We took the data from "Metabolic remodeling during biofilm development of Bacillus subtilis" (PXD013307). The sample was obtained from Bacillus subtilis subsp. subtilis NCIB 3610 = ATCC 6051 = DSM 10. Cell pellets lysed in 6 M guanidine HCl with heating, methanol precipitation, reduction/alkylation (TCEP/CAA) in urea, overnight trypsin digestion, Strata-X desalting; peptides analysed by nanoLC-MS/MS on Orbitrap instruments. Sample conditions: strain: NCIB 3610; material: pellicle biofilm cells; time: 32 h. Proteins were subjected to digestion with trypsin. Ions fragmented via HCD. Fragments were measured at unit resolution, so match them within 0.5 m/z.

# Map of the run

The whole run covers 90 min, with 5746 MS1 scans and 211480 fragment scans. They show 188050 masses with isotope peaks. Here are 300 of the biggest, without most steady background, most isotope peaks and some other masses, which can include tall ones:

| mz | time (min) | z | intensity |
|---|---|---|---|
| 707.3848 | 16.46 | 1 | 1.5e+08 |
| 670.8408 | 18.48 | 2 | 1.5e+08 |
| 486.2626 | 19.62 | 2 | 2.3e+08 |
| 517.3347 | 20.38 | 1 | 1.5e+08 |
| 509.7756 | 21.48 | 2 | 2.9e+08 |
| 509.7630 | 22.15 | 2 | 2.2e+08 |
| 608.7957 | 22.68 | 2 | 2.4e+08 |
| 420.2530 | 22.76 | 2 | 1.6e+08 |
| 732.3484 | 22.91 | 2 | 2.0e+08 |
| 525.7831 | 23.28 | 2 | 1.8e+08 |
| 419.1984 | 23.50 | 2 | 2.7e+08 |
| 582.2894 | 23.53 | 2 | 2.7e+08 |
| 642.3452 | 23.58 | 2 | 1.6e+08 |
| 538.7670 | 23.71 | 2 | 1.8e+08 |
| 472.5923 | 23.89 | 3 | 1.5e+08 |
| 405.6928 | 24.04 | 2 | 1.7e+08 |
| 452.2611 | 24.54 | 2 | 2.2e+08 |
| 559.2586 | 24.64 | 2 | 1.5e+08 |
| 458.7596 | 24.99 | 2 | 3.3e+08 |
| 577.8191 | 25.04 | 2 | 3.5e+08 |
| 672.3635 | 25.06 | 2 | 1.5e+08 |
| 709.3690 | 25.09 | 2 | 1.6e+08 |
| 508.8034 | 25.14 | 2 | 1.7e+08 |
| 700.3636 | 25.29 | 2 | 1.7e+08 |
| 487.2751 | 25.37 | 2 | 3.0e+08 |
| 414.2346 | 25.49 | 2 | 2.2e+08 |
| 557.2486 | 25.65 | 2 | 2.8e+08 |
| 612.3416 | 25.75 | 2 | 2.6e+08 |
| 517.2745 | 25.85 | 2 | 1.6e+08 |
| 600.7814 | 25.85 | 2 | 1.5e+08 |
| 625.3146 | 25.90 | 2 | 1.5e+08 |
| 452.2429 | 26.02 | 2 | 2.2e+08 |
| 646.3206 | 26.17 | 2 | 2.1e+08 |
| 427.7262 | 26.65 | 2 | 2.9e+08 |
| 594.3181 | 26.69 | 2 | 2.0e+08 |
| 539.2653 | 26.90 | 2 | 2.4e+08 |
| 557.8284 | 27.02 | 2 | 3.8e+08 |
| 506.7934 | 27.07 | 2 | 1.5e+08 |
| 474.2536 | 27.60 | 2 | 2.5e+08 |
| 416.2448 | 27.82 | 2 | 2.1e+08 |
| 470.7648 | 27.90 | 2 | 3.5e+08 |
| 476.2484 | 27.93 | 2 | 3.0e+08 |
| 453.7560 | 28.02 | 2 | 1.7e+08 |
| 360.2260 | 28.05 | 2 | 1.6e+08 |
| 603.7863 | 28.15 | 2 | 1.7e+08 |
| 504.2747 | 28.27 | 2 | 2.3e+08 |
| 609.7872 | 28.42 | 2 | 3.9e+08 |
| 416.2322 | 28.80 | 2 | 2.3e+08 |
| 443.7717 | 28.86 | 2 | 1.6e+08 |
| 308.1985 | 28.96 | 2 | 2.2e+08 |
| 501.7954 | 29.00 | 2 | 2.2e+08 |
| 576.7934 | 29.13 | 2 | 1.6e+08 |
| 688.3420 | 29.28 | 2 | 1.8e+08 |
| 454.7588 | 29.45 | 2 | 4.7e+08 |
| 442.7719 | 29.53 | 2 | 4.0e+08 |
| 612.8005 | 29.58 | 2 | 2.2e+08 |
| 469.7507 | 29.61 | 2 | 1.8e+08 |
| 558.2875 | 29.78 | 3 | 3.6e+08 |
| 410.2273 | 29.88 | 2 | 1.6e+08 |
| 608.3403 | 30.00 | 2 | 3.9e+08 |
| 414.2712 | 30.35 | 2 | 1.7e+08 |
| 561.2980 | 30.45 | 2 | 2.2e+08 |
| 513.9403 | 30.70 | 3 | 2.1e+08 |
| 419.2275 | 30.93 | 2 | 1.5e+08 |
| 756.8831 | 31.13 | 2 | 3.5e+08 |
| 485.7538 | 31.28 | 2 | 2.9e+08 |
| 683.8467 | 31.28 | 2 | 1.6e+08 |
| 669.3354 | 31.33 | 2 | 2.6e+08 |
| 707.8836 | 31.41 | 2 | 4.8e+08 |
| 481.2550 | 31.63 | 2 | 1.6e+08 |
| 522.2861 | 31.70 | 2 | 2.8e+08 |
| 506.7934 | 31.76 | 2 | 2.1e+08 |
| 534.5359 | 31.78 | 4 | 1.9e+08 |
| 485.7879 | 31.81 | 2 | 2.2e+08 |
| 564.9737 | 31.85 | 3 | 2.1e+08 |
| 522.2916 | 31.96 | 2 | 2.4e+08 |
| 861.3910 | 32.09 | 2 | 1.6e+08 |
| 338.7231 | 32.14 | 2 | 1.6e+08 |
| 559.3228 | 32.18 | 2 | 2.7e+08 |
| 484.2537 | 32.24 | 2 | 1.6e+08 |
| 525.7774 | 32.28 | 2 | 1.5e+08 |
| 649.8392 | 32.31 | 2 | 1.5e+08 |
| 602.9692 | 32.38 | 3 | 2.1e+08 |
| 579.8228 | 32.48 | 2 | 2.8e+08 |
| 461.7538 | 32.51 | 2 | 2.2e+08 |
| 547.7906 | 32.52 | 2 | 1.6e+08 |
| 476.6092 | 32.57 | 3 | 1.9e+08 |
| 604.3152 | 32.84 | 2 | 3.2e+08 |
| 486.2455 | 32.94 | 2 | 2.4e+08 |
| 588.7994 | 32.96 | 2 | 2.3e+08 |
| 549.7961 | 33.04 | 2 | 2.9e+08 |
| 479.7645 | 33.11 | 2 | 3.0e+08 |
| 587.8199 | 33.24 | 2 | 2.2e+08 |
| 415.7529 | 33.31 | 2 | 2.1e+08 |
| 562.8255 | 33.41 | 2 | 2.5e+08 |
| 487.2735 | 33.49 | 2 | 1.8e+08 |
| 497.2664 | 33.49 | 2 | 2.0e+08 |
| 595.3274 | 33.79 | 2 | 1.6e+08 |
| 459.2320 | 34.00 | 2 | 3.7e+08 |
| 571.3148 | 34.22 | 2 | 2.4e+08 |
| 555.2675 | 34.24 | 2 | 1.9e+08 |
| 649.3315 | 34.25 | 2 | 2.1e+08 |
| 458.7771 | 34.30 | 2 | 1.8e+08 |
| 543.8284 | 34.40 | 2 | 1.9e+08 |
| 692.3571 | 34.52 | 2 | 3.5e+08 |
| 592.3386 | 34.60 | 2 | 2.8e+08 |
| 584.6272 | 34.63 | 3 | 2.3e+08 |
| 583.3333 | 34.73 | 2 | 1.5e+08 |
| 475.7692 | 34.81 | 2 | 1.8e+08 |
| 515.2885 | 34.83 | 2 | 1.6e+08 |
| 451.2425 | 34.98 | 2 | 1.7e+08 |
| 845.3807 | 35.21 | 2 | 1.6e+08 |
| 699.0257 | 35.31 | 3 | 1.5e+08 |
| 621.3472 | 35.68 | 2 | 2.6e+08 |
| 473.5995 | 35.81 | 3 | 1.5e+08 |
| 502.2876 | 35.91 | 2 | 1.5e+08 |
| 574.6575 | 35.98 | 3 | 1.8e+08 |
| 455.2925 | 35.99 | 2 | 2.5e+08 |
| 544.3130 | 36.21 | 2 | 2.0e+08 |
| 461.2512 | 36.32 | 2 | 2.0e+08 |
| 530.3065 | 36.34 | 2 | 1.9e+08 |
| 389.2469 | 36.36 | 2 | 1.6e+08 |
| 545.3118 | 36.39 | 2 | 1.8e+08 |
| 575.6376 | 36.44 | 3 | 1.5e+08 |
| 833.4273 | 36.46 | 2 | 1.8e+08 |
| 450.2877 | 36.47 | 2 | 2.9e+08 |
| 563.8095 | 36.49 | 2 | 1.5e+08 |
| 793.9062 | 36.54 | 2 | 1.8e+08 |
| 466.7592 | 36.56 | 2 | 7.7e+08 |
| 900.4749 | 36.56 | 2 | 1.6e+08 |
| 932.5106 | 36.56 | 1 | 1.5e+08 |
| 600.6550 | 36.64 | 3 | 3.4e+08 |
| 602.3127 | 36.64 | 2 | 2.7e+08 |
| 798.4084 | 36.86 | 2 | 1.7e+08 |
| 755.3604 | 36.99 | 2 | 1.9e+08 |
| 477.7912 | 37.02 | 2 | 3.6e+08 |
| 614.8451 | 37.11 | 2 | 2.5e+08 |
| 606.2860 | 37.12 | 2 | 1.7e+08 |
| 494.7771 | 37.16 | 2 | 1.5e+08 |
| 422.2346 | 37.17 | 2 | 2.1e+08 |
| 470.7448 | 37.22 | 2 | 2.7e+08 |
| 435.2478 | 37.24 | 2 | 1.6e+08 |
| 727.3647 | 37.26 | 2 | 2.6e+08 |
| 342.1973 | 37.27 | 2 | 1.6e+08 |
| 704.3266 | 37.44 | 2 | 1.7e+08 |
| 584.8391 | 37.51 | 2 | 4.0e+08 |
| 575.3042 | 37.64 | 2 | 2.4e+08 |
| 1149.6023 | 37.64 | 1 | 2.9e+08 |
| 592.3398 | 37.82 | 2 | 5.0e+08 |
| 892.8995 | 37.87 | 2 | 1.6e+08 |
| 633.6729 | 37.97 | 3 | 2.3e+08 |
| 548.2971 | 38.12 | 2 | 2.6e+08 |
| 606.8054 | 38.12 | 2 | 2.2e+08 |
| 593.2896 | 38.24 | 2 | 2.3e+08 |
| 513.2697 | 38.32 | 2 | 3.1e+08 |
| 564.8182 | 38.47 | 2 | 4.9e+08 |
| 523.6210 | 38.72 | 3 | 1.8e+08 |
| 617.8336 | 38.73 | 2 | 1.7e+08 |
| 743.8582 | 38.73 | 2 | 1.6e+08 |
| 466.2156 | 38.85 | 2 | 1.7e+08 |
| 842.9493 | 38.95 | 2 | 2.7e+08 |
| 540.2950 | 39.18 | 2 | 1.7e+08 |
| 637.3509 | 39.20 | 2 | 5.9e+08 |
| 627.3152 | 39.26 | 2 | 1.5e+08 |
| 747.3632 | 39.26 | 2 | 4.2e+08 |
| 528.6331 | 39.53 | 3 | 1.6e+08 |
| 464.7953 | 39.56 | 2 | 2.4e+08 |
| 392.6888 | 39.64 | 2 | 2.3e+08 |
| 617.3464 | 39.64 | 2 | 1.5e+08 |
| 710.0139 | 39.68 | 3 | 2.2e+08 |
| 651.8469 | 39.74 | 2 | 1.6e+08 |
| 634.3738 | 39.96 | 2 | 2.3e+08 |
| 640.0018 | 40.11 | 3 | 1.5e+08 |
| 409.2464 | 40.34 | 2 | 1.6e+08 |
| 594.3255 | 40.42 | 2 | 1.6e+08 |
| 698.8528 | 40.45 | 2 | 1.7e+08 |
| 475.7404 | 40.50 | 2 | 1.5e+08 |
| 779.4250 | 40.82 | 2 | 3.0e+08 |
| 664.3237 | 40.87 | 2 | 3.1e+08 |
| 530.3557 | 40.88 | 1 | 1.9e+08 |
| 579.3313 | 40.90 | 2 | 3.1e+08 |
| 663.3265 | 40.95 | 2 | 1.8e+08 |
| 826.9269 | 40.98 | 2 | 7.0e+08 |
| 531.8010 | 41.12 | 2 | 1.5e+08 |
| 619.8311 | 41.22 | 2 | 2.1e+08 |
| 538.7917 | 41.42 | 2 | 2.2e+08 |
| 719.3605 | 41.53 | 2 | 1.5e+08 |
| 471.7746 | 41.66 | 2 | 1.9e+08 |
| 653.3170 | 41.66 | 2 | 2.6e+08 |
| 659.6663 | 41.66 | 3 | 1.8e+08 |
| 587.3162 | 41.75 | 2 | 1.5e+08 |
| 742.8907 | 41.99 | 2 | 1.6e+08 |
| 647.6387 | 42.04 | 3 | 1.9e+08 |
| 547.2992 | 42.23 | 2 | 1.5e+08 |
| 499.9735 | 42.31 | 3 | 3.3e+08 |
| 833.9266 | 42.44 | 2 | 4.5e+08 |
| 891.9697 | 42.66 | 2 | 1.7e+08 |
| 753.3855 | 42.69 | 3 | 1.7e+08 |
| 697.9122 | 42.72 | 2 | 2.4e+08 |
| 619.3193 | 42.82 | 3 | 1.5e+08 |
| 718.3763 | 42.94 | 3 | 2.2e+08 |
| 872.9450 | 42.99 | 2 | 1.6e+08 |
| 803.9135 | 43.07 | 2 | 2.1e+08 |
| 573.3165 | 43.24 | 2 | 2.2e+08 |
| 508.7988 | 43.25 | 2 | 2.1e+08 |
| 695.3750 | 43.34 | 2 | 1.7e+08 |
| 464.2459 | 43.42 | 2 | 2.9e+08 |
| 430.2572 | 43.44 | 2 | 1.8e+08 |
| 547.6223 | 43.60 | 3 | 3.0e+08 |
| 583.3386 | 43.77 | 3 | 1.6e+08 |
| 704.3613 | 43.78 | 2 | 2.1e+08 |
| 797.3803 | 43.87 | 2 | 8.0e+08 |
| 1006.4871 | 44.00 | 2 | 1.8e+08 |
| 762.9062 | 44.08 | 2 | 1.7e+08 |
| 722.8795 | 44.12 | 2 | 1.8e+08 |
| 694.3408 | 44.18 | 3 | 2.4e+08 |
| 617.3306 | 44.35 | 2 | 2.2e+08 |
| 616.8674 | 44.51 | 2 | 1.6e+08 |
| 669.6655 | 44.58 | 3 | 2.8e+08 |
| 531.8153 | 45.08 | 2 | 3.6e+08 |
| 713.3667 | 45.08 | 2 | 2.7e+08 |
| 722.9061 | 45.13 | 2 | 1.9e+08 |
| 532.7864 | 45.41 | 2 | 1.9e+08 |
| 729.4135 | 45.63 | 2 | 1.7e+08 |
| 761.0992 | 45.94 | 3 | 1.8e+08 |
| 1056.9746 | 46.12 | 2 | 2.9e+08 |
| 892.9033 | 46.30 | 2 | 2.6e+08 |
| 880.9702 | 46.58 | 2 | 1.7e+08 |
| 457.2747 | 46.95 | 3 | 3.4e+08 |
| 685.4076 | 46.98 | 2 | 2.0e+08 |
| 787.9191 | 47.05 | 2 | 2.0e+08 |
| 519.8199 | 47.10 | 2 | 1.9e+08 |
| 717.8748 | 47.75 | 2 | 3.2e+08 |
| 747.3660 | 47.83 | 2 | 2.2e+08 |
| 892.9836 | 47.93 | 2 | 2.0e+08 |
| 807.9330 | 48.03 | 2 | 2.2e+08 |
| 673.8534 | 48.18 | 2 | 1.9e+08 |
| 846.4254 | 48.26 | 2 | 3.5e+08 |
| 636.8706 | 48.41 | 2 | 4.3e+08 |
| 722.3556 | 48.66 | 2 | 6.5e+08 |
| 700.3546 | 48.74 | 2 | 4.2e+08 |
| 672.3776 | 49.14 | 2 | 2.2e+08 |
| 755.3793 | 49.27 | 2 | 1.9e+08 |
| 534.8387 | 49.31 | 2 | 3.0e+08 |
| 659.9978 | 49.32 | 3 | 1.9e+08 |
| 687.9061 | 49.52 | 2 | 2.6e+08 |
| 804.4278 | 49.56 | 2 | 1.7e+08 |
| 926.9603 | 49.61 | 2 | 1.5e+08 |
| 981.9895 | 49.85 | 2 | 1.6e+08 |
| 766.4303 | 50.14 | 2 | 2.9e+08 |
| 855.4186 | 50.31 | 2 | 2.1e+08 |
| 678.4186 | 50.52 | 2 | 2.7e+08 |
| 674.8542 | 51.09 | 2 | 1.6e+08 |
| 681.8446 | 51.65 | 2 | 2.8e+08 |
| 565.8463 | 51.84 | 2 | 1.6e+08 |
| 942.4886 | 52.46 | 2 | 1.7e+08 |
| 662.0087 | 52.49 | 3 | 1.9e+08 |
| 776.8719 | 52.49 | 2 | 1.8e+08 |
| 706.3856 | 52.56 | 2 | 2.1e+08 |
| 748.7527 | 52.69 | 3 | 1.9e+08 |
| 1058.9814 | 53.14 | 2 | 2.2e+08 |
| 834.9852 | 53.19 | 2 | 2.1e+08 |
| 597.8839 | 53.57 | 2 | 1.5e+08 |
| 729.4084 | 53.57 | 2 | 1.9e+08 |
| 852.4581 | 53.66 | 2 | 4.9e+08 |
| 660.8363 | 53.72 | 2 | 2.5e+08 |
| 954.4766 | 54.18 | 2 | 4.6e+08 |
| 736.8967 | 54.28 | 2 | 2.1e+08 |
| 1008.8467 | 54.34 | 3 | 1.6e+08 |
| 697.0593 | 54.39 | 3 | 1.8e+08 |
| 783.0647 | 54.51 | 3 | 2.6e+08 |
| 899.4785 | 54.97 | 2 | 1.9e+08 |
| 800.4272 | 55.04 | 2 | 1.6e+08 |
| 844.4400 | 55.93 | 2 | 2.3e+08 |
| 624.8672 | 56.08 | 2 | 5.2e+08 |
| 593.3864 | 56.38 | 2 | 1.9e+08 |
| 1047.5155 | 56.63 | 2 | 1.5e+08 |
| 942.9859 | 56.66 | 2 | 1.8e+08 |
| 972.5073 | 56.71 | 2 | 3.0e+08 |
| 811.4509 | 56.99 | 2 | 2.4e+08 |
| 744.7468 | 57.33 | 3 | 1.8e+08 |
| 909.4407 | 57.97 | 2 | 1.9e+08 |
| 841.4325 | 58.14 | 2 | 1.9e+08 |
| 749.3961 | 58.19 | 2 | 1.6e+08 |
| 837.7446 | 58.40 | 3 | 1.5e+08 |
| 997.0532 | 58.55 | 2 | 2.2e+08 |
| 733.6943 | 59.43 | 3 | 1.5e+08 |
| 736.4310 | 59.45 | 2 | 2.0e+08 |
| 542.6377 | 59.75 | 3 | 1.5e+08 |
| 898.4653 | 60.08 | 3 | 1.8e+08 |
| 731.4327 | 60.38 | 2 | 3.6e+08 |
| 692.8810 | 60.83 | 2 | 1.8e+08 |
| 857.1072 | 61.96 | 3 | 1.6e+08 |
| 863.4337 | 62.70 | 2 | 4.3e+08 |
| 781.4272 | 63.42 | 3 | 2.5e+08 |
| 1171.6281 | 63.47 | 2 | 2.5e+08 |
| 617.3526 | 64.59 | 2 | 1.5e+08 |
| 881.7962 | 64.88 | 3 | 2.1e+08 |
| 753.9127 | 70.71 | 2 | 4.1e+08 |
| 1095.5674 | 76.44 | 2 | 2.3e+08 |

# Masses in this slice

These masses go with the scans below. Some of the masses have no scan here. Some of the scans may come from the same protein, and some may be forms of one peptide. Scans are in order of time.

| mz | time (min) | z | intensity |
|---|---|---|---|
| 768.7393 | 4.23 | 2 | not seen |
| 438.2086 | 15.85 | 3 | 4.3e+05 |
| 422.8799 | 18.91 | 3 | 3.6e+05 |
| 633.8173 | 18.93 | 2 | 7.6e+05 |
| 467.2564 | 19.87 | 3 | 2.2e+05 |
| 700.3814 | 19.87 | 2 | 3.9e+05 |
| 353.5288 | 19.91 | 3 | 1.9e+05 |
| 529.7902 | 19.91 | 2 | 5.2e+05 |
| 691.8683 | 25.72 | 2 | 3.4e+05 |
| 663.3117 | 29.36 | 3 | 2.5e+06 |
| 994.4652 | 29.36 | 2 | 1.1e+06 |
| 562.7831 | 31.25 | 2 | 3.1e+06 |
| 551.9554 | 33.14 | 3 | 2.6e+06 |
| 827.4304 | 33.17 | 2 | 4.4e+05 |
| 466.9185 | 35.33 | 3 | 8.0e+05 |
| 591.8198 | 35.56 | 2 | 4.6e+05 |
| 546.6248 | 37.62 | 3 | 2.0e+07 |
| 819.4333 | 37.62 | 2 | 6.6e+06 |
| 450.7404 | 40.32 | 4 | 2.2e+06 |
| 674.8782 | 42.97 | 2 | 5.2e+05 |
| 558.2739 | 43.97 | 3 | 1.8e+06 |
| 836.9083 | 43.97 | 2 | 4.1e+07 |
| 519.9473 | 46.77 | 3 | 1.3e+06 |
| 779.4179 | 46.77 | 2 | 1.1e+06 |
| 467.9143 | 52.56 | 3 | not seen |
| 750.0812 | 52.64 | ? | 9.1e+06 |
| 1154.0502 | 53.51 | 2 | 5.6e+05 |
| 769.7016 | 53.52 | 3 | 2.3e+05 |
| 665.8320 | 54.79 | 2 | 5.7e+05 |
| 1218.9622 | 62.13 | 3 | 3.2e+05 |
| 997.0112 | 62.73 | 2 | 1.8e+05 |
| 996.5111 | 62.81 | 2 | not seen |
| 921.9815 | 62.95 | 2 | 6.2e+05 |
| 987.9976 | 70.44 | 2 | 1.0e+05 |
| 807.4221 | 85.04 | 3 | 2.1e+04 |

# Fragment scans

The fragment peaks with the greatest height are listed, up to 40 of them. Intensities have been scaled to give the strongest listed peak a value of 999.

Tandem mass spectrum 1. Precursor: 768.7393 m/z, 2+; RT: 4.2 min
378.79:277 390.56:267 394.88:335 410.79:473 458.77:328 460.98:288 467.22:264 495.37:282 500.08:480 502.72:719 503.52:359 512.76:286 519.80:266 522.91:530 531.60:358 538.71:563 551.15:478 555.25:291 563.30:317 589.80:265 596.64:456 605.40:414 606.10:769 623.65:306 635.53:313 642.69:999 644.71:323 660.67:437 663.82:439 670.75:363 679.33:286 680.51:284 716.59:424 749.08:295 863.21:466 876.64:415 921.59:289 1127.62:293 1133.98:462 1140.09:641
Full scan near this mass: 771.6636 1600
Peak annotations: nothing assigned
First choice: no reliable match

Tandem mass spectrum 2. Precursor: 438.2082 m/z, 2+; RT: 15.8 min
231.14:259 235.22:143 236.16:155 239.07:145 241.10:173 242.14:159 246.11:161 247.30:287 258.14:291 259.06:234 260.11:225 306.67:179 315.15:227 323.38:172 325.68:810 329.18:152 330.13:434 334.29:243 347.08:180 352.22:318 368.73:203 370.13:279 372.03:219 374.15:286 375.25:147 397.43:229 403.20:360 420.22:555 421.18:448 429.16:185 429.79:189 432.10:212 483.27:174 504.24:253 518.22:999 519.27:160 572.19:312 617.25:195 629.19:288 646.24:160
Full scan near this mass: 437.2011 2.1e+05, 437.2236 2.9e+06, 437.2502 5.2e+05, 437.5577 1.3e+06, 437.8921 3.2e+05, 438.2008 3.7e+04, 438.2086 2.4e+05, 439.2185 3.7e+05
Peak annotations: 504.24 = y4, 258.14 = b2 +QE, 372.03 = b3 +N, 241.10 = b2-NH3, 429.16 = prec-H2O++
First choice: QENDELK
Assignment confidence: 35%
Source protein: Uncharacterized protein (B4122_3943, A0AAP1E8P0), if the peptide is right

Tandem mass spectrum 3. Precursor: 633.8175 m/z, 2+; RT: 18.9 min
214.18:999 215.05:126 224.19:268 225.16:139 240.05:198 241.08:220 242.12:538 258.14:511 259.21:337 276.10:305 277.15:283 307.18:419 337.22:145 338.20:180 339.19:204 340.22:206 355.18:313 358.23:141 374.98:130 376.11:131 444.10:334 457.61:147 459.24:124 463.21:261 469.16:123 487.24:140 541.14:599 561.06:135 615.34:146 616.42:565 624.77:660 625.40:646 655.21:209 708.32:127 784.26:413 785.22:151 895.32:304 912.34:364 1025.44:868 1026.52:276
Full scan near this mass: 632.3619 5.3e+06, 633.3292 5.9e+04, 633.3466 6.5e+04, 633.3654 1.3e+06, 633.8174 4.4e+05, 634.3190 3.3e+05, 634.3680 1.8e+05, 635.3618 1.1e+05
Peak annotations: 307.18 = y2 +C(+57.02)K, 444.10 = y3 +H, 541.14 = y4 +P, 655.21 = y5 +N, 784.26 = y6 +E, 912.34 = y7 +Q, 1025.44 = y8 +L, 242.12 = b2 +QI, 355.18 = b3 +L, 224.19 = b2-H2O, 337.22 = b3-H2O, 338.20 = b3-NH3, 708.32 = b6-H2O, 214.18 = a2, 624.77 = prec-H2O++, 785.22 = y6 iso1, 1026.52 = y8 iso1
First choice: QILQENPHC(+57.02)K
Assignment confidence: 99%
Source protein: Transcriptional regulatory protein ComA (comA, P14204)

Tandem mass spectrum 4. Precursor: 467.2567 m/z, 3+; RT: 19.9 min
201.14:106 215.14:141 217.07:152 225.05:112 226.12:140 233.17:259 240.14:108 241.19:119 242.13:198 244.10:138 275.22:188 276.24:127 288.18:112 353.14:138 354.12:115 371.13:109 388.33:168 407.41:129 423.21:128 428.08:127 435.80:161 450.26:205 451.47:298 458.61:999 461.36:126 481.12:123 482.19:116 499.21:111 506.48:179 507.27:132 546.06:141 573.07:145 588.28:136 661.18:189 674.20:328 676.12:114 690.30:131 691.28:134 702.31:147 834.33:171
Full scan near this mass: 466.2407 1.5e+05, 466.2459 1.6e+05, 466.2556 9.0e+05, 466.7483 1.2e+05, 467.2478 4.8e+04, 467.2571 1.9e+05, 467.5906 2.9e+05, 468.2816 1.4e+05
Peak annotations: 275.22 = y2 +KK, 388.33 = y3 +L, 588.28 = y5 +AE, 702.31 = y6 +N, 451.47 = y8++ +AQ, 371.13 = b3 +QEL, 499.21 = b4 +Q, 240.14 = b2-H2O, 353.14 = b3-H2O, 481.12 = b4-H2O, 461.36 = prec-H2O+++
First choice: QELQAQNAELKK
Assignment confidence: 99%
Source protein: Uncharacterized protein YhcI (yhcI, P54593)

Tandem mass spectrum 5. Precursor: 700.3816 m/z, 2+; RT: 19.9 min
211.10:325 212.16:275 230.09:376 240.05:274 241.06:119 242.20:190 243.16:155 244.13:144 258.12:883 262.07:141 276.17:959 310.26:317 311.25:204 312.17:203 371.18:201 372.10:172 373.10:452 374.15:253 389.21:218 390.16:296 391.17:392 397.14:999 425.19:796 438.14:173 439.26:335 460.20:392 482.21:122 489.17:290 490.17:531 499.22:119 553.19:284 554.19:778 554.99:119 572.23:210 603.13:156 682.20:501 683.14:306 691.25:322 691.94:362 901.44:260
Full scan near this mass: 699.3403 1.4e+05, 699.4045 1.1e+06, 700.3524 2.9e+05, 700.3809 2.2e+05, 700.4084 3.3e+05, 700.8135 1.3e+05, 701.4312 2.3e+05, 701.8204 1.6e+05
Peak annotations: 901.44 = y8, 258.12 = b2 +QE, 371.18 = b3 +L, 499.22 = b4 +Q, 240.05 = b2-H2O, 482.21 = b4-NH3, 553.19 = b5-NH3, 230.09 = a2, 691.25 = prec-H2O++
First choice: QELQAQNAELKK
Assignment confidence: 90%
Source protein: Uncharacterized protein YhcI (yhcI, P54593)

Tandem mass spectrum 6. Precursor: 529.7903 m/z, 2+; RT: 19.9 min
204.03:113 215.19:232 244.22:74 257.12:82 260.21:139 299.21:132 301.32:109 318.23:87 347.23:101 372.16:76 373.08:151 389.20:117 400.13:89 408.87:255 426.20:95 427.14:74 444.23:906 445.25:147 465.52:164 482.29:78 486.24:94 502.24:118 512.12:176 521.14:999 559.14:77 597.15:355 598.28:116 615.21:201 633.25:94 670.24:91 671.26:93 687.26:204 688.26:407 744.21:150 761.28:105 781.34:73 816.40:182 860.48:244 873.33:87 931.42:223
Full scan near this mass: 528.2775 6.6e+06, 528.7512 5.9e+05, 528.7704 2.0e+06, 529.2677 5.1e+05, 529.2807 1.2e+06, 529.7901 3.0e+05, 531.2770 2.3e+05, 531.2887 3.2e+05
Peak annotations: 260.21 = y2 +LK, 347.23 = y3 +S, 444.23 = y4 +P, 559.14 = y5 +D, 688.26 = y6 +E, 816.40 = y7 +K, 408.87 = y7++, 465.52 = y8++ +I, 615.21 = b5, 426.20 = y4-H2O, 671.26 = y6-NH3, 482.29 = b4-H2O, 597.15 = b5-H2O, 781.34 = b7-H2O, 215.19 = a2, 521.14 = prec-H2O++, 445.25 = y4 iso1, 598.28 = b5-H2O iso1
First choice: EIKEDPSLK
Assignment confidence: 99%
Source protein: Uncharacterized protein YhcI (yhcI, P54593)

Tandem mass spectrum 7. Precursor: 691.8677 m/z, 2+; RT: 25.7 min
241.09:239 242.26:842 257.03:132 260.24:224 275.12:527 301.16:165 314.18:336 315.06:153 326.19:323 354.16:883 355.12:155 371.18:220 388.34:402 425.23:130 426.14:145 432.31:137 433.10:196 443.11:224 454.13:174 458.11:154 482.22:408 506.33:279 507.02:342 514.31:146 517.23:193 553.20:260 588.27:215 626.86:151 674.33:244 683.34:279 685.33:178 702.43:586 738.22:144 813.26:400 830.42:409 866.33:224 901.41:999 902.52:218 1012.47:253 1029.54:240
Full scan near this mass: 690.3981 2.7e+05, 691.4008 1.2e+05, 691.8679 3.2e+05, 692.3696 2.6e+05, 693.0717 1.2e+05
Compared with scan 4, the neutral mass is about 17.03 Da lighter. The peaks in common include that scan's y2, y3, y5 and y6. Moved by the same mass: that scan's b3 to 354.16, b4 to 482.22.
Peak annotations: 275.12 = y2 +KK, 388.34 = y3 +L, 517.23 = y4 +E, 588.27 = y5 +A, 702.43 = y6 +N, 830.42 = y7 +Q, 901.41 = y8 +A, 1029.54 = y9 +Q, 241.09 = b2 +(-17.03)-QE, 354.16 = b3 +L, 482.22 = b4 +Q, 553.20 = b5 +A, 866.33 = b8 +QNA, 371.18 = y3-NH3, 685.33 = y6-NH3, 1012.47 = y9-NH3, 326.19 = a3, 454.13 = a4, 355.12 = b3 iso1, 902.52 = y8 iso1
First choice: (-17.03)-QELQAQNAELKK
Assignment confidence: 99%
Source protein: Uncharacterized protein YhcI (yhcI, P54593)

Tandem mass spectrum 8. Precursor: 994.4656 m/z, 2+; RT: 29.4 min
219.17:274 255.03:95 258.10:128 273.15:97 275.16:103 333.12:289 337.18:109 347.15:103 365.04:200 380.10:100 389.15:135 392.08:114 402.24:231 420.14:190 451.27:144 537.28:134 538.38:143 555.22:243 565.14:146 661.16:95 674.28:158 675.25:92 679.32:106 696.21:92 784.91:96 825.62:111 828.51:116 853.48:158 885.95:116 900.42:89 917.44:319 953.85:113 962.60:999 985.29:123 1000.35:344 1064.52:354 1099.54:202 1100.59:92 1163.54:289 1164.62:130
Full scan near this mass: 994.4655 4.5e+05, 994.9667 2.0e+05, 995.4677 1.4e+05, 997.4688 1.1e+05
Peak annotations: 275.16 = y2 +QK, 389.15 = y3 +N, 674.28 = y5 +RE, 917.44 = y7 +NE, 1064.52 = y8 +M(+15.99), 1163.54 = y9 +V, 784.91 = y12++ +YLE, 828.51 = y13++ +S, 219.17 = b2 +FA, 333.12 = b3 +N, 420.14 = b4 +S, 696.21 = b6 +YL, 258.10 = y2-NH3, 900.42 = y7-NH3, 402.24 = b4-H2O, 565.14 = b5-H2O, 679.32 = b6-NH3, 392.08 = a4, 555.22 = a5, 985.29 = prec-H2O++, 675.25 = y5 iso1, 1164.62 = y9 iso1
First choice: FANSYLEVM(+15.99)NERENQK
Assignment confidence: 99%
Source protein: Uncharacterized protein YjlC (yjlC, O34633)

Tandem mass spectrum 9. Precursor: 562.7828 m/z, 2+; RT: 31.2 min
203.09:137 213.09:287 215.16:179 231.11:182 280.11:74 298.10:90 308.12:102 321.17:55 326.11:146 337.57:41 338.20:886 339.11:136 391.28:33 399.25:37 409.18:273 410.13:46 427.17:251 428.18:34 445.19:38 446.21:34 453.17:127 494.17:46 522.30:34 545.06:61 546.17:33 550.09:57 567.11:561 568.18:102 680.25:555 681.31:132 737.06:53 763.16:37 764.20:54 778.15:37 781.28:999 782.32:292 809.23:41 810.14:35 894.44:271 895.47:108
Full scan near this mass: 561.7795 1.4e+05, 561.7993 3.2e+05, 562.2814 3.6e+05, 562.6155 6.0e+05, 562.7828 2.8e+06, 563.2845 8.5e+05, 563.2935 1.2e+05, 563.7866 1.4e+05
Peak annotations: 338.20 = y2 +YR, 453.17 = y3 +D, 567.11 = y4 +N, 680.25 = y5 +L, 781.28 = y6 +T, 391.28 = y6++, 894.44 = y7 +I, 231.11 = b2 +ET, 445.19 = b4 +IT, 321.17 = y2-NH3, 213.09 = b2-H2O, 326.11 = b3-H2O, 427.17 = b4-H2O, 203.09 = a2, 568.18 = y4 iso1, 681.31 = y5 iso1, 782.32 = y6 iso1, 895.47 = y7 iso1
First choice: ETITLNDYR
Assignment confidence: 99%
Source protein: Uncharacterized protein YhcI (yhcI, P54593)

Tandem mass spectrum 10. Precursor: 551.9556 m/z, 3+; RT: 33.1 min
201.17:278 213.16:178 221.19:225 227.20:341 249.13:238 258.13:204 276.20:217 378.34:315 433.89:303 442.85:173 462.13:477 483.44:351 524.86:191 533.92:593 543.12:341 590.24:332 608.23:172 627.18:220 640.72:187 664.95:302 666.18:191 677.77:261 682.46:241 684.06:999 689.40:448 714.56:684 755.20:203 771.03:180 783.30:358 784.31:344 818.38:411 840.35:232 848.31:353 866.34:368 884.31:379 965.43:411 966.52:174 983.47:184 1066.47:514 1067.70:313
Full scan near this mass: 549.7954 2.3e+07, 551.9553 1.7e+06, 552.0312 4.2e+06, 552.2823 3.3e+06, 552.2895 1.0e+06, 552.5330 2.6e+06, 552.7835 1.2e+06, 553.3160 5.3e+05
Peak annotations: 433.89 = y4, 848.31 = y8, 608.23 = y11++ +DDH, 664.95 = y12++ +I, 714.56 = y13++ +V, 771.03 = y14++ +L, 227.20 = b2 +IL
First choice: ILVIDDHPAVM(+15.99)EGTK
Assignment confidence: 90%
Source protein: Transcriptional regulatory protein ComA (comA, P14204)

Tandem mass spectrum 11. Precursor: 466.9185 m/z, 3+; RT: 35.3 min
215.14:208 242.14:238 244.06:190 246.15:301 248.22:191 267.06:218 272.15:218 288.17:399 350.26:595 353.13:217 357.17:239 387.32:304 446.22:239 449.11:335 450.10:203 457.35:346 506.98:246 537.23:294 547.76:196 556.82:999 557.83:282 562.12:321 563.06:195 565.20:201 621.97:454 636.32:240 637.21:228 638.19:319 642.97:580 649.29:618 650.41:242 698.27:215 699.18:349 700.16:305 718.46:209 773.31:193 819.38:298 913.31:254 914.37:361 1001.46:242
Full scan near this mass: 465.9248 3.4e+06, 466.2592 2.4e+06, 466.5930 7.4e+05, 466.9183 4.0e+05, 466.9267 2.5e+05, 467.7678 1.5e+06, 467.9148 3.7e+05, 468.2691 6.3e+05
Peak annotations: 248.22 = y2 +TK, 537.23 = y5 +GTM, 636.32 = y6 +V, 773.31 = y7 +H, 387.32 = y7++, 1001.46 = y9 +DI, 565.20 = y10++ +Q, 621.97 = y11++ +I, 242.14 = a3
First choice: GVIQDIHVGTMTK
Assignment confidence: 99%
Source protein: Thioredoxin-like protein YneN (yneN, O31820)

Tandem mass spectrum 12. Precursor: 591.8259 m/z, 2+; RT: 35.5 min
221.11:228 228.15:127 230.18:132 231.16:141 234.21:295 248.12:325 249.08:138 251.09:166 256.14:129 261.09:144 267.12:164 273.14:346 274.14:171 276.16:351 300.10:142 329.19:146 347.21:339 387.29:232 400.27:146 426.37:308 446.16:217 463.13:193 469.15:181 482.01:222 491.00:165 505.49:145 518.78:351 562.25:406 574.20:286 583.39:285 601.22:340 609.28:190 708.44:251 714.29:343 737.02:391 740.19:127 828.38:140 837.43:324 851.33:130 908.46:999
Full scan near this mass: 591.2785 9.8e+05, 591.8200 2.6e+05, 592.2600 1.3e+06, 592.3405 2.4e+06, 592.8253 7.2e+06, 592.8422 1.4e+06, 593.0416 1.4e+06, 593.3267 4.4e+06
Peak annotations: nothing assigned
First choice: none found

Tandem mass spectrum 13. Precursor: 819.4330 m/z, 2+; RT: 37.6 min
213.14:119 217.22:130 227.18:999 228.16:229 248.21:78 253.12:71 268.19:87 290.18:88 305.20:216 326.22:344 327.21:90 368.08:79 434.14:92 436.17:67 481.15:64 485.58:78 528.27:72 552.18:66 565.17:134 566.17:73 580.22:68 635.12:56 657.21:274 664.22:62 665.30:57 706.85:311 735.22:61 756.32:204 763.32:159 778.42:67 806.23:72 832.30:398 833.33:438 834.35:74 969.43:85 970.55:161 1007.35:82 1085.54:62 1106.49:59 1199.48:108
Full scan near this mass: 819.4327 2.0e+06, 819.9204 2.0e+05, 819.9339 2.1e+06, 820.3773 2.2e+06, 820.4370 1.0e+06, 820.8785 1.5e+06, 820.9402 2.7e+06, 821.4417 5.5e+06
Relative to scan 10, this peptide measures about 15.99 Da lighter. Shared peaks include that scan's b2 and y4. Moved by the same mass, divided by the ion's charge: scan 10's y8 to 832.30, y12++ to 657.21, y14++ to 763.32.
Peak annotations: 248.21 = y2 +TK, 305.20 = y3 +G, 434.14 = y4 +E, 565.17 = y5 +M, 664.22 = y6 +V, 735.22 = y7 +A, 368.08 = y7++, 832.30 = y8 +P, 969.43 = y9 +H, 1199.48 = y11 +DD, 657.21 = y12++ +I, 763.32 = y14++ +LV, 227.18 = b2 +IL, 326.22 = b3 +V, 778.42 = a7
First choice: ILVIDDHPAVMEGTK
Assignment confidence: 99%
Source protein: Transcriptional regulatory protein ComA (comA, P14204)

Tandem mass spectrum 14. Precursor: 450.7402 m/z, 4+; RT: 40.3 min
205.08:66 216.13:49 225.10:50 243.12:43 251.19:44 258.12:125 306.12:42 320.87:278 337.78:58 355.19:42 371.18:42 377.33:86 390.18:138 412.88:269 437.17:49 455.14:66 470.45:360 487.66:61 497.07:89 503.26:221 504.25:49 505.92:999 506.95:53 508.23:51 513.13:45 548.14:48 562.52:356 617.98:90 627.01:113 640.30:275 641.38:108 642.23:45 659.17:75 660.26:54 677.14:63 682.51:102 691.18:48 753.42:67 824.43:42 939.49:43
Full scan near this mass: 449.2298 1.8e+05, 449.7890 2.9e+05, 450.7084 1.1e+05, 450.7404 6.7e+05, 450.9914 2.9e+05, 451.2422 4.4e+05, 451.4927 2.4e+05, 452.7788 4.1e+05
Peak annotations: 390.18 = y3 +SKR, 503.26 = y4 +L, 640.30 = y5 +H, 320.87 = y5++, 753.42 = y6 +L, 377.33 = y6++, 824.43 = y7 +A, 412.88 = y7++, 939.49 = y8 +D, 470.45 = y8++, 505.92 = y9++ +A, 562.52 = y10++ +I, 627.01 = y11++ +E, 205.08 = b2 +GF, 306.12 = b3 +T, 548.14 = b5 +NQ, 677.14 = b6 +E, 617.98 = y11-H2O++, 659.17 = b6-H2O, 497.07 = y9-H2O++ or y9-NH3++, 504.25 = y4 iso1, 641.38 = y5 iso1
First choice: GFTNQEIADALHLSKR
Assignment confidence: 99%
Source protein: Transcriptional regulatory protein ComA (comA, P14204)

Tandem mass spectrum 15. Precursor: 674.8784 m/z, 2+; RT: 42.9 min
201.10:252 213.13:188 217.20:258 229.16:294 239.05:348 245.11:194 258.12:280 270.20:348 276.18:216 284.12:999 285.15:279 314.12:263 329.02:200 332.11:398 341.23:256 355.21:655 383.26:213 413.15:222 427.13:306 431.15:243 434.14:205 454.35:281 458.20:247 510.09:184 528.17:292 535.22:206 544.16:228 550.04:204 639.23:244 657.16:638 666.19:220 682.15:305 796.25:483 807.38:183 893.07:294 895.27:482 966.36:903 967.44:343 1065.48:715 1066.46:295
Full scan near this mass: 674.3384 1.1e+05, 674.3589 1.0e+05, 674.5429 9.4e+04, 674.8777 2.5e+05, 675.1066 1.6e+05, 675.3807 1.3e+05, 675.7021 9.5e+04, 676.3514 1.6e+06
Peak annotations: 276.18 = y2 +EK, 434.14 = y4 +SA, 682.15 = y6 +FT, 796.25 = y7 +N, 895.27 = y8 +V, 966.36 = y9 +A, 1065.48 = y10 +V, 284.12 = b3 +LAV, 383.26 = b4 +V, 258.12 = y2-H2O, 329.02 = y3-H2O, 355.21 = a4, 535.22 = y5 or b6-H2O, 967.44 = y9 iso1, 1066.46 = y10 iso1
First choice: LAVVAVNFTSAEK
Assignment confidence: 99%
Source protein: Thioredoxin-like protein YneN (yneN, O31820)

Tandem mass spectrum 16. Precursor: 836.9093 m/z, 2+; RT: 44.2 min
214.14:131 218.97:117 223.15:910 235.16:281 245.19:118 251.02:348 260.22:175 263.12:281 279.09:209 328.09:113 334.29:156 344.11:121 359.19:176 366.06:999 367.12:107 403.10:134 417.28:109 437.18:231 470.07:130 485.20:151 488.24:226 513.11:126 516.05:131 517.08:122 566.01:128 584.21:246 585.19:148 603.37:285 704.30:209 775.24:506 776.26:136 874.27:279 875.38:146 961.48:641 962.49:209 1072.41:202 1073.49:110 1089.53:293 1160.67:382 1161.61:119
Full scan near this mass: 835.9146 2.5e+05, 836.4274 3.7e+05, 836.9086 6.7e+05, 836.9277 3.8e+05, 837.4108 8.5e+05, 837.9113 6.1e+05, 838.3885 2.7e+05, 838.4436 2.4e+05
Peak annotations: 260.22 = y2 +LK, 359.19 = y3 +V, 488.24 = y4 +E, 603.37 = y5 +D, 704.30 = y6 +T, 775.24 = y7 +A, 961.48 = y9 +SV, 1089.53 = y10 +Q, 1160.67 = y11 +A, 251.02 = b2 +SY, 366.06 = b3 +D, 513.11 = b4 +F, 584.21 = b5 +A, 223.15 = a2, 485.20 = a4, 367.12 = b3 iso1, 776.26 = y7 iso1, 962.49 = y9 iso1, 1161.61 = y11 iso1
First choice: SYDFAQSVATDEVLK
Assignment confidence: 99%
Source protein: Uncharacterized protein YjlC (yjlC, O34633)

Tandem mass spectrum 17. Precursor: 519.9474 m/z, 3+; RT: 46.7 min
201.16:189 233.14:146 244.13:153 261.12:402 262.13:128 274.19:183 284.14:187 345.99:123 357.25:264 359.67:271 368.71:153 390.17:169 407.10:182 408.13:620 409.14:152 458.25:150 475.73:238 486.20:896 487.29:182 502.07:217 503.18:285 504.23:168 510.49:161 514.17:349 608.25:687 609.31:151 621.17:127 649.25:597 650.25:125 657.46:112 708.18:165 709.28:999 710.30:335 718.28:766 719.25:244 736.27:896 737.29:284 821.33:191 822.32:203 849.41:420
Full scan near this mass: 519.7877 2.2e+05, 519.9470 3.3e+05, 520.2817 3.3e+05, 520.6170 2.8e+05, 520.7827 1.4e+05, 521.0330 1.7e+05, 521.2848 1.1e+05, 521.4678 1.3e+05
Peak annotations: 261.12 = y2 +NK, 408.13 = y3 +F, 608.25 = y5 +SI, 709.28 = y6 +T, 822.32 = y7 +L, 357.25 = b3 +RSI, 486.20 = b4 +E, 736.27 = b6 +YS, 368.71 = b6++, 849.41 = b7 +L, 475.73 = b8++ +T, 390.17 = y3-H2O, 503.18 = y4-H2O, 718.28 = b6-H2O, 359.67 = b6-H2O++, 649.25 = b5 or b11++, 514.17 = prec-H2O+++, 409.14 = y3 iso1, 487.29 = b4 iso1, 609.31 = y5 iso1, 710.30 = y6 iso1, 719.25 = b6-H2O iso1, 737.29 = b6 iso1
First choice: RSIEYSLTSIFNK
Assignment confidence: 99%
Source protein: Transcriptional regulatory protein ComA (comA, P14204)

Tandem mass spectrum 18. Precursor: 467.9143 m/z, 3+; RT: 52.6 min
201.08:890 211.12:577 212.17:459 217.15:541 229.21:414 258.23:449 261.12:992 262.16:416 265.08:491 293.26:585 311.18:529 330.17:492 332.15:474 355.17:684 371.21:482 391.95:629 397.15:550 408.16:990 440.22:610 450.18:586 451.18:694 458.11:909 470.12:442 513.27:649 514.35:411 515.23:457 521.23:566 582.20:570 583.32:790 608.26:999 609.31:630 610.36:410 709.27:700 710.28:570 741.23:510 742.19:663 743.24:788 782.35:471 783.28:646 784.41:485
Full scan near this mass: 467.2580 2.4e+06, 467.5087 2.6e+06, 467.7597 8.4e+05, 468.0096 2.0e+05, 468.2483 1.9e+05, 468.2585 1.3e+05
Against scan 17, the neutral mass is about 156.10 Da lighter. Shared peaks include that scan's y2, y3, y5 and y6. Moved by the same mass: scan 17's b3 to 201.08 (b2 here), b4 to 330.17 (b3 here).
Peak annotations: 261.12 = y2 +NK, 408.16 = y3 +F, 521.23 = y4 +I, 608.26 = y5 +S, 709.27 = y6 +T, 355.17 = y6++, 201.08 = b2 +SI, 330.17 = b3 +E
First choice: SIEYSLTSIFNK
Assignment confidence: 99%
Source protein: Transcriptional regulatory protein ComA (comA, P14204)

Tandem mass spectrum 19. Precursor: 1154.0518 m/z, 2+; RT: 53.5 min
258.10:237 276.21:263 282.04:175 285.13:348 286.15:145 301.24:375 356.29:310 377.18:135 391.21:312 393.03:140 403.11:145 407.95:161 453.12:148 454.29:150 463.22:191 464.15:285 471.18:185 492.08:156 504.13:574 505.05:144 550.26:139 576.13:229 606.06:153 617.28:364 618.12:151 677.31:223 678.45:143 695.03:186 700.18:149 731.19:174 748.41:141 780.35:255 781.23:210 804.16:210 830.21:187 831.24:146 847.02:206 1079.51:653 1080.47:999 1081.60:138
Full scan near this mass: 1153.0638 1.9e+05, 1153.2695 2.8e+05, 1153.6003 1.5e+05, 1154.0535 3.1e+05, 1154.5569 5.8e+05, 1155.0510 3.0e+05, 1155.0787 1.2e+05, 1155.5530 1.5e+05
Peak annotations: 276.21 = y2 +EK, 391.21 = y3 +D, 504.13 = y4 +L, 617.28 = y5 +I, 780.35 = y6 +Y, 1079.51 = y9 +PTT, 285.13 = b3 +GIN, 356.29 = b4 +A, 471.18 = b5 +D, 748.41 = b7 +YN, 258.10 = y2-H2O, 453.12 = b5-H2O, 454.29 = b5-NH3, 731.19 = b7-NH3, 830.21 = b8-NH3, 505.05 = y4 iso1, 618.12 = y5 iso1
First choice: GINADYNVMSYPTTYILDEK
Assignment confidence: 99%
Source protein: Thioredoxin-like protein YneN (yneN, O31820)

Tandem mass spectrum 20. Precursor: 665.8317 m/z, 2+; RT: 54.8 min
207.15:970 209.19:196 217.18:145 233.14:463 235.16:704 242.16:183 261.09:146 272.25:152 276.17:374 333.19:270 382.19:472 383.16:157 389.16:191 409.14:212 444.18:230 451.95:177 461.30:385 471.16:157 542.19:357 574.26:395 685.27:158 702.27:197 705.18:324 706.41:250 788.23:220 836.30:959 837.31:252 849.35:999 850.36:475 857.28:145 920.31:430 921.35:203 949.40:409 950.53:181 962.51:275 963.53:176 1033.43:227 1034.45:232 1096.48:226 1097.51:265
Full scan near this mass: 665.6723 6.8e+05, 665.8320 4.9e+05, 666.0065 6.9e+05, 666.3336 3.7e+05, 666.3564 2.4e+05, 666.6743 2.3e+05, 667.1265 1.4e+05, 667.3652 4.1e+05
Peak annotations: 409.14 = y3 +MMK, 836.30 = y7, 949.40 = y8 +I, 1096.48 = y9 +F, 235.16 = b2 +SF, 382.19 = b3 +F, 261.09 = y2-NH3, 217.18 = b2-H2O, 207.15 = a2, 383.16 = b3 iso1, 837.31 = y7 iso1, 950.53 = y8 iso1
First choice: SFFIGELQMMK
Assignment confidence: 90%
Source protein: Protein LiaF (liaF, O32199)

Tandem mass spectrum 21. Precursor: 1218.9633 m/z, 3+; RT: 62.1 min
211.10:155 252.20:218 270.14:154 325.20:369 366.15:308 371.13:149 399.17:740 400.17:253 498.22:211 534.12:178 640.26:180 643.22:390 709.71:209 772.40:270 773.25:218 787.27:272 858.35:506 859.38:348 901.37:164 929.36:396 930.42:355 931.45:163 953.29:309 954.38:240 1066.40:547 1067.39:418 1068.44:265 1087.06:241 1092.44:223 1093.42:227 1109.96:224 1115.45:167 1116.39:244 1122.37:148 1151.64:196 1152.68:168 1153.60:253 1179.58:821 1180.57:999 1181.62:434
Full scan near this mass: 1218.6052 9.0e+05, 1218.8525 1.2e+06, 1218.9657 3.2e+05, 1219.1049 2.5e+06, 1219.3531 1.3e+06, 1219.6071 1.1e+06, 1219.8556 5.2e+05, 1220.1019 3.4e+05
Peak annotations: 772.40 = y7, 901.37 = y8 +E, 953.29 = y27+++, 366.15 = b3 +SYD, 929.36 = b17++, 1093.42 = b21++
First choice: SYDFAQSVATDEVLKSDTVGAITEILEPVKETAK
Assignment confidence: 60%
Source protein: Uncharacterized protein YjlC (yjlC, O34633), if the peptide is right

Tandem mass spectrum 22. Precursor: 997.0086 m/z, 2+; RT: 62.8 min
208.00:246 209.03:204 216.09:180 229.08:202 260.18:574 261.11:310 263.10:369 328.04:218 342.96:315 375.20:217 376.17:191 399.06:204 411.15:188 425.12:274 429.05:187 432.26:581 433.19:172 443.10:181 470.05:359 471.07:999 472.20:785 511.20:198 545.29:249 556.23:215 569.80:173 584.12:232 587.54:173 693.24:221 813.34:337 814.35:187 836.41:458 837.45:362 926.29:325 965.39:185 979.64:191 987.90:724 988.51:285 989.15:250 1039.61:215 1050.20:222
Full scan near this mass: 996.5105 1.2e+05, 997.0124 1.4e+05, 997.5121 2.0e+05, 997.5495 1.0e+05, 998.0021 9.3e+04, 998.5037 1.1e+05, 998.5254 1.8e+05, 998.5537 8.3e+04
Peak annotations: 260.18 = y2 +IK, 375.20 = y3 +D, 432.26 = y4 +G, 545.29 = y5 +I, 836.41 = y8 +SGF, 208.00 = b2-H2O, 471.07 = b4-NH3, 584.12 = b5-NH3, 813.34 = b7-NH3, 987.90 = prec-H2O++, 433.19 = y4 iso1, 814.35 = b7-NH3 iso1
First choice: QPFDLNDLNVSGFIGDIK selected as M+1
Assignment confidence: 85%
Source protein: Protein LiaF (liaF, O32199)

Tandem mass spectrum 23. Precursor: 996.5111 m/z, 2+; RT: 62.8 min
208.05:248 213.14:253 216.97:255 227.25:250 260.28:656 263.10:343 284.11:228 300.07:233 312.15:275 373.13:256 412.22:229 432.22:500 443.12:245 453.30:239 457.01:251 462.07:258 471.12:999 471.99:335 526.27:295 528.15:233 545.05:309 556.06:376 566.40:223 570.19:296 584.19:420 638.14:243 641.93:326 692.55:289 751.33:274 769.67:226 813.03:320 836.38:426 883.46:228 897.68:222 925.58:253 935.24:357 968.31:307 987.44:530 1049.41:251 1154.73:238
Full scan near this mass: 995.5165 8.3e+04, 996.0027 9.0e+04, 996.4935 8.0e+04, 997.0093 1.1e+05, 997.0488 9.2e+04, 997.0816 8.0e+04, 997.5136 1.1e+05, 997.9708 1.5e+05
Peak annotations: 260.28 = y2 +IK, 432.22 = y4 +GD, 545.05 = y5 +I, 692.55 = y6 +F, 836.38 = y8 +SG, 935.24 = y9 +V, 1049.41 = y10 +N, 373.13 = b3 +QPF, 528.15 = y5-NH3, 208.05 = b2-H2O, 471.12 = b4-NH3, 584.19 = b5-NH3, 925.58 = b8-H2O, 987.44 = prec-H2O++, 471.99 = b4-NH3 iso1
First choice: QPFDLNDLNVSGFIGDIK
Assignment confidence: 99%
Source protein: Protein LiaF (liaF, O32199)

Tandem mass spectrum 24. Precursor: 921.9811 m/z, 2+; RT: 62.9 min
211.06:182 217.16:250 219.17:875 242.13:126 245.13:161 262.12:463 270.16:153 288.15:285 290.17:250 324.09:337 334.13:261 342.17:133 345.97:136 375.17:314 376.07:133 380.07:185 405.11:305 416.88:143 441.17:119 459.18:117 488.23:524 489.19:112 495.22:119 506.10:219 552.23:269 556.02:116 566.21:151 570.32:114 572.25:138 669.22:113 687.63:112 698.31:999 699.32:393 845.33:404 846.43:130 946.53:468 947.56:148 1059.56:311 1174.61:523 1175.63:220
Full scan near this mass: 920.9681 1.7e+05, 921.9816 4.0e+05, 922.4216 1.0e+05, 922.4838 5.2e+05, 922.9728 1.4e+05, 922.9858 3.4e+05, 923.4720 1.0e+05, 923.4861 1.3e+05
Peak annotations: 375.17 = y3 +IDK, 488.23 = y4 +L, 698.31 = y6 +PI, 845.33 = y7 +F, 946.53 = y8 +T, 1059.56 = y9 +L, 1174.61 = y10 +D, 219.17 = b2 +AF, 290.17 = b3 +A, 405.11 = b4 +D, 506.10 = b5 +T, 669.22 = b6 +Y, 245.13 = y2-NH3, 262.12 = y2 or a3, 489.19 = y4 iso1, 699.32 = y6 iso1, 846.43 = y7 iso1, 947.56 = y8 iso1, 1175.63 = y10 iso1
First choice: AFADTYDLTFPILIDK
Assignment confidence: 99%
Source protein: Thioredoxin-like protein YneN (yneN, O31820)

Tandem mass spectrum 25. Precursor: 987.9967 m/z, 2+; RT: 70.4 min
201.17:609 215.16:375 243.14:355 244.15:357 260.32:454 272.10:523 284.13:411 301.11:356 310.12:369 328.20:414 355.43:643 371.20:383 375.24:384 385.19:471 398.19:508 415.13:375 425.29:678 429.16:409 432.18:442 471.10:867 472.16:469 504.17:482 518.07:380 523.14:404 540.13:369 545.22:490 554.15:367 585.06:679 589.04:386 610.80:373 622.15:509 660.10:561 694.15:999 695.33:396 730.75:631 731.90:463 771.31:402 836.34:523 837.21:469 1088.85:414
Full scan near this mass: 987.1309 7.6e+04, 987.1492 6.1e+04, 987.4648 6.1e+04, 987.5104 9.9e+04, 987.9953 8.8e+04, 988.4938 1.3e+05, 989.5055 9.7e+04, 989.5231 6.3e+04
Compared with scan 23, the neutral mass is about 17.03 Da lighter. The peaks in common include scan 23's y4, y5 and y8.
Peak annotations: 375.24 = y3 +DIK, 432.18 = y4 +G, 545.22 = y5 +I, 836.34 = y8 +SGF, 471.10 = b4, 328.20 = a3
First choice: (-17.03)-QPFDLNDLNVSGFIGDIK
Assignment confidence: 90%
Source protein: Protein LiaF (liaF, O32199)

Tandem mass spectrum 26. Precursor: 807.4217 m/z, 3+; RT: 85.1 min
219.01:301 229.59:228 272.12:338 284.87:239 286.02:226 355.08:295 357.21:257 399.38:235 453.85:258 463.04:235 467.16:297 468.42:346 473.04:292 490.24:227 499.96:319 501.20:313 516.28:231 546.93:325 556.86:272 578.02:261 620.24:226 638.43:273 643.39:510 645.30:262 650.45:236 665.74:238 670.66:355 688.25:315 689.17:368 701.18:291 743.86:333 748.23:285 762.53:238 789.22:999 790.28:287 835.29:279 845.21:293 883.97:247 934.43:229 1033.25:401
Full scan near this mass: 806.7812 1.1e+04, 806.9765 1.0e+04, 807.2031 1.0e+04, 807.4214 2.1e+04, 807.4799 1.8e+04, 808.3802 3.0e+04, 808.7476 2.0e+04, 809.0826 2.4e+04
Peak annotations: nothing assigned
First choice: no confident match

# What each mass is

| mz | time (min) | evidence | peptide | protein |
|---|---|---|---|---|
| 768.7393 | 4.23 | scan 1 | unassigned | - |
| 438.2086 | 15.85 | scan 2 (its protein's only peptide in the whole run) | QENDELK (only a guess) | Uncharacterized protein (A0AAP1E8P0), if the peptide is right (rests on one peptide) |
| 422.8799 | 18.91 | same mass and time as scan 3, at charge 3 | QILQENPHC(+57.02)K | comA |
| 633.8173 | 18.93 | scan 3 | QILQENPHC(+57.02)K | comA |
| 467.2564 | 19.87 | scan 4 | QELQAQNAELKK | yhcI |
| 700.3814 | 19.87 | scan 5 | QELQAQNAELKK | yhcI |
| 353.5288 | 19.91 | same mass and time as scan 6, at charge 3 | EIKEDPSLK | yhcI |
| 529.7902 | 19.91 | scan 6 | EIKEDPSLK | yhcI |
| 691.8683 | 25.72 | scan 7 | (-17.03)-QELQAQNAELKK | yhcI |
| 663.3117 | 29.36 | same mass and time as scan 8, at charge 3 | FANSYLEVM(+15.99)NERENQK | yjlC |
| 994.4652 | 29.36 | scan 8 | FANSYLEVM(+15.99)NERENQK | yjlC |
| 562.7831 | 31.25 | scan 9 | ETITLNDYR | yhcI |
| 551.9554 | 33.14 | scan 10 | ILVIDDHPAVM(+15.99)EGTK | comA |
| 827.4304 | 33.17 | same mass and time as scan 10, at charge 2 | ILVIDDHPAVM(+15.99)EGTK | comA |
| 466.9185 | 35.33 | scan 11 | GVIQDIHVGTMTK | yneN |
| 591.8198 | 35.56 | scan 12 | unassigned | - |
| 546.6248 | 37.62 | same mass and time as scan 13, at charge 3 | ILVIDDHPAVMEGTK | comA |
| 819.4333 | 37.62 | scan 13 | ILVIDDHPAVMEGTK | comA |
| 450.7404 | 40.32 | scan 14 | GFTNQEIADALHLSKR | comA |
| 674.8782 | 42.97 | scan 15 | LAVVAVNFTSAEK | yneN |
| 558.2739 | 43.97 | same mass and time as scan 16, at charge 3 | SYDFAQSVATDEVLK | yjlC |
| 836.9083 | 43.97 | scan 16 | SYDFAQSVATDEVLK | yjlC |
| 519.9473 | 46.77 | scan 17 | RSIEYSLTSIFNK | comA |
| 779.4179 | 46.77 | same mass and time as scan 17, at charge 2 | RSIEYSLTSIFNK | comA |
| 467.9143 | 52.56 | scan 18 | SIEYSLTSIFNK | comA |
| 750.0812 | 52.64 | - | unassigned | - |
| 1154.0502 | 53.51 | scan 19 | GINADYNVMSYPTTYILDEK | yneN |
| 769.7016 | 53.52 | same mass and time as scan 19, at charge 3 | GINADYNVMSYPTTYILDEK | yneN |
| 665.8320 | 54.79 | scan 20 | SFFIGELQMMK | liaF |
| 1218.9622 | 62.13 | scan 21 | SYDFAQSVATDEVLKSDTVGAITEILEPVKETAK (uncertain) | yjlC, if the peptide is right |
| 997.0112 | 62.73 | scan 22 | QPFDLNDLNVSGFIGDIK selected as M+1 | liaF |
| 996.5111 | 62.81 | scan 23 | QPFDLNDLNVSGFIGDIK | liaF |
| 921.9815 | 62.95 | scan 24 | AFADTYDLTFPILIDK | yneN |
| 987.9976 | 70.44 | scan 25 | (-17.03)-QPFDLNDLNVSGFIGDIK | liaF |
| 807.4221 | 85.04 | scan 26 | unassigned | - |

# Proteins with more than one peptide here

- Scans 3, 10, 13, 14, 17 and 18: 5 peptides of Transcriptional regulatory protein ComA (comA, P14204). These scans cover residues 4-18, 70-79 and 168-195 of its 214 residues.
- Scans 4, 5, 6, 7 and 9: 3 peptides of Uncharacterized protein YhcI (yhcI, P54593). These scans cover residues 50-70 and 75-83 of its 313 residues.
- Scans 8 and 16: 2 peptides of Uncharacterized protein YjlC (yjlC, O34633). These scans cover residues 52-66 and 125-140 of its 140 residues. Scan 21 may belong here too.
- Scans 11, 15, 19 and 24: 4 peptides of Thioredoxin-like protein YneN (yneN, O31820). These scans cover residues 92-104, 111-126 and 128-160 of its 170 residues.
- Scans 20, 22, 23 and 25: 2 peptides of Protein LiaF (liaF, O32199). These scans cover residues 124-152 of its 241 residues.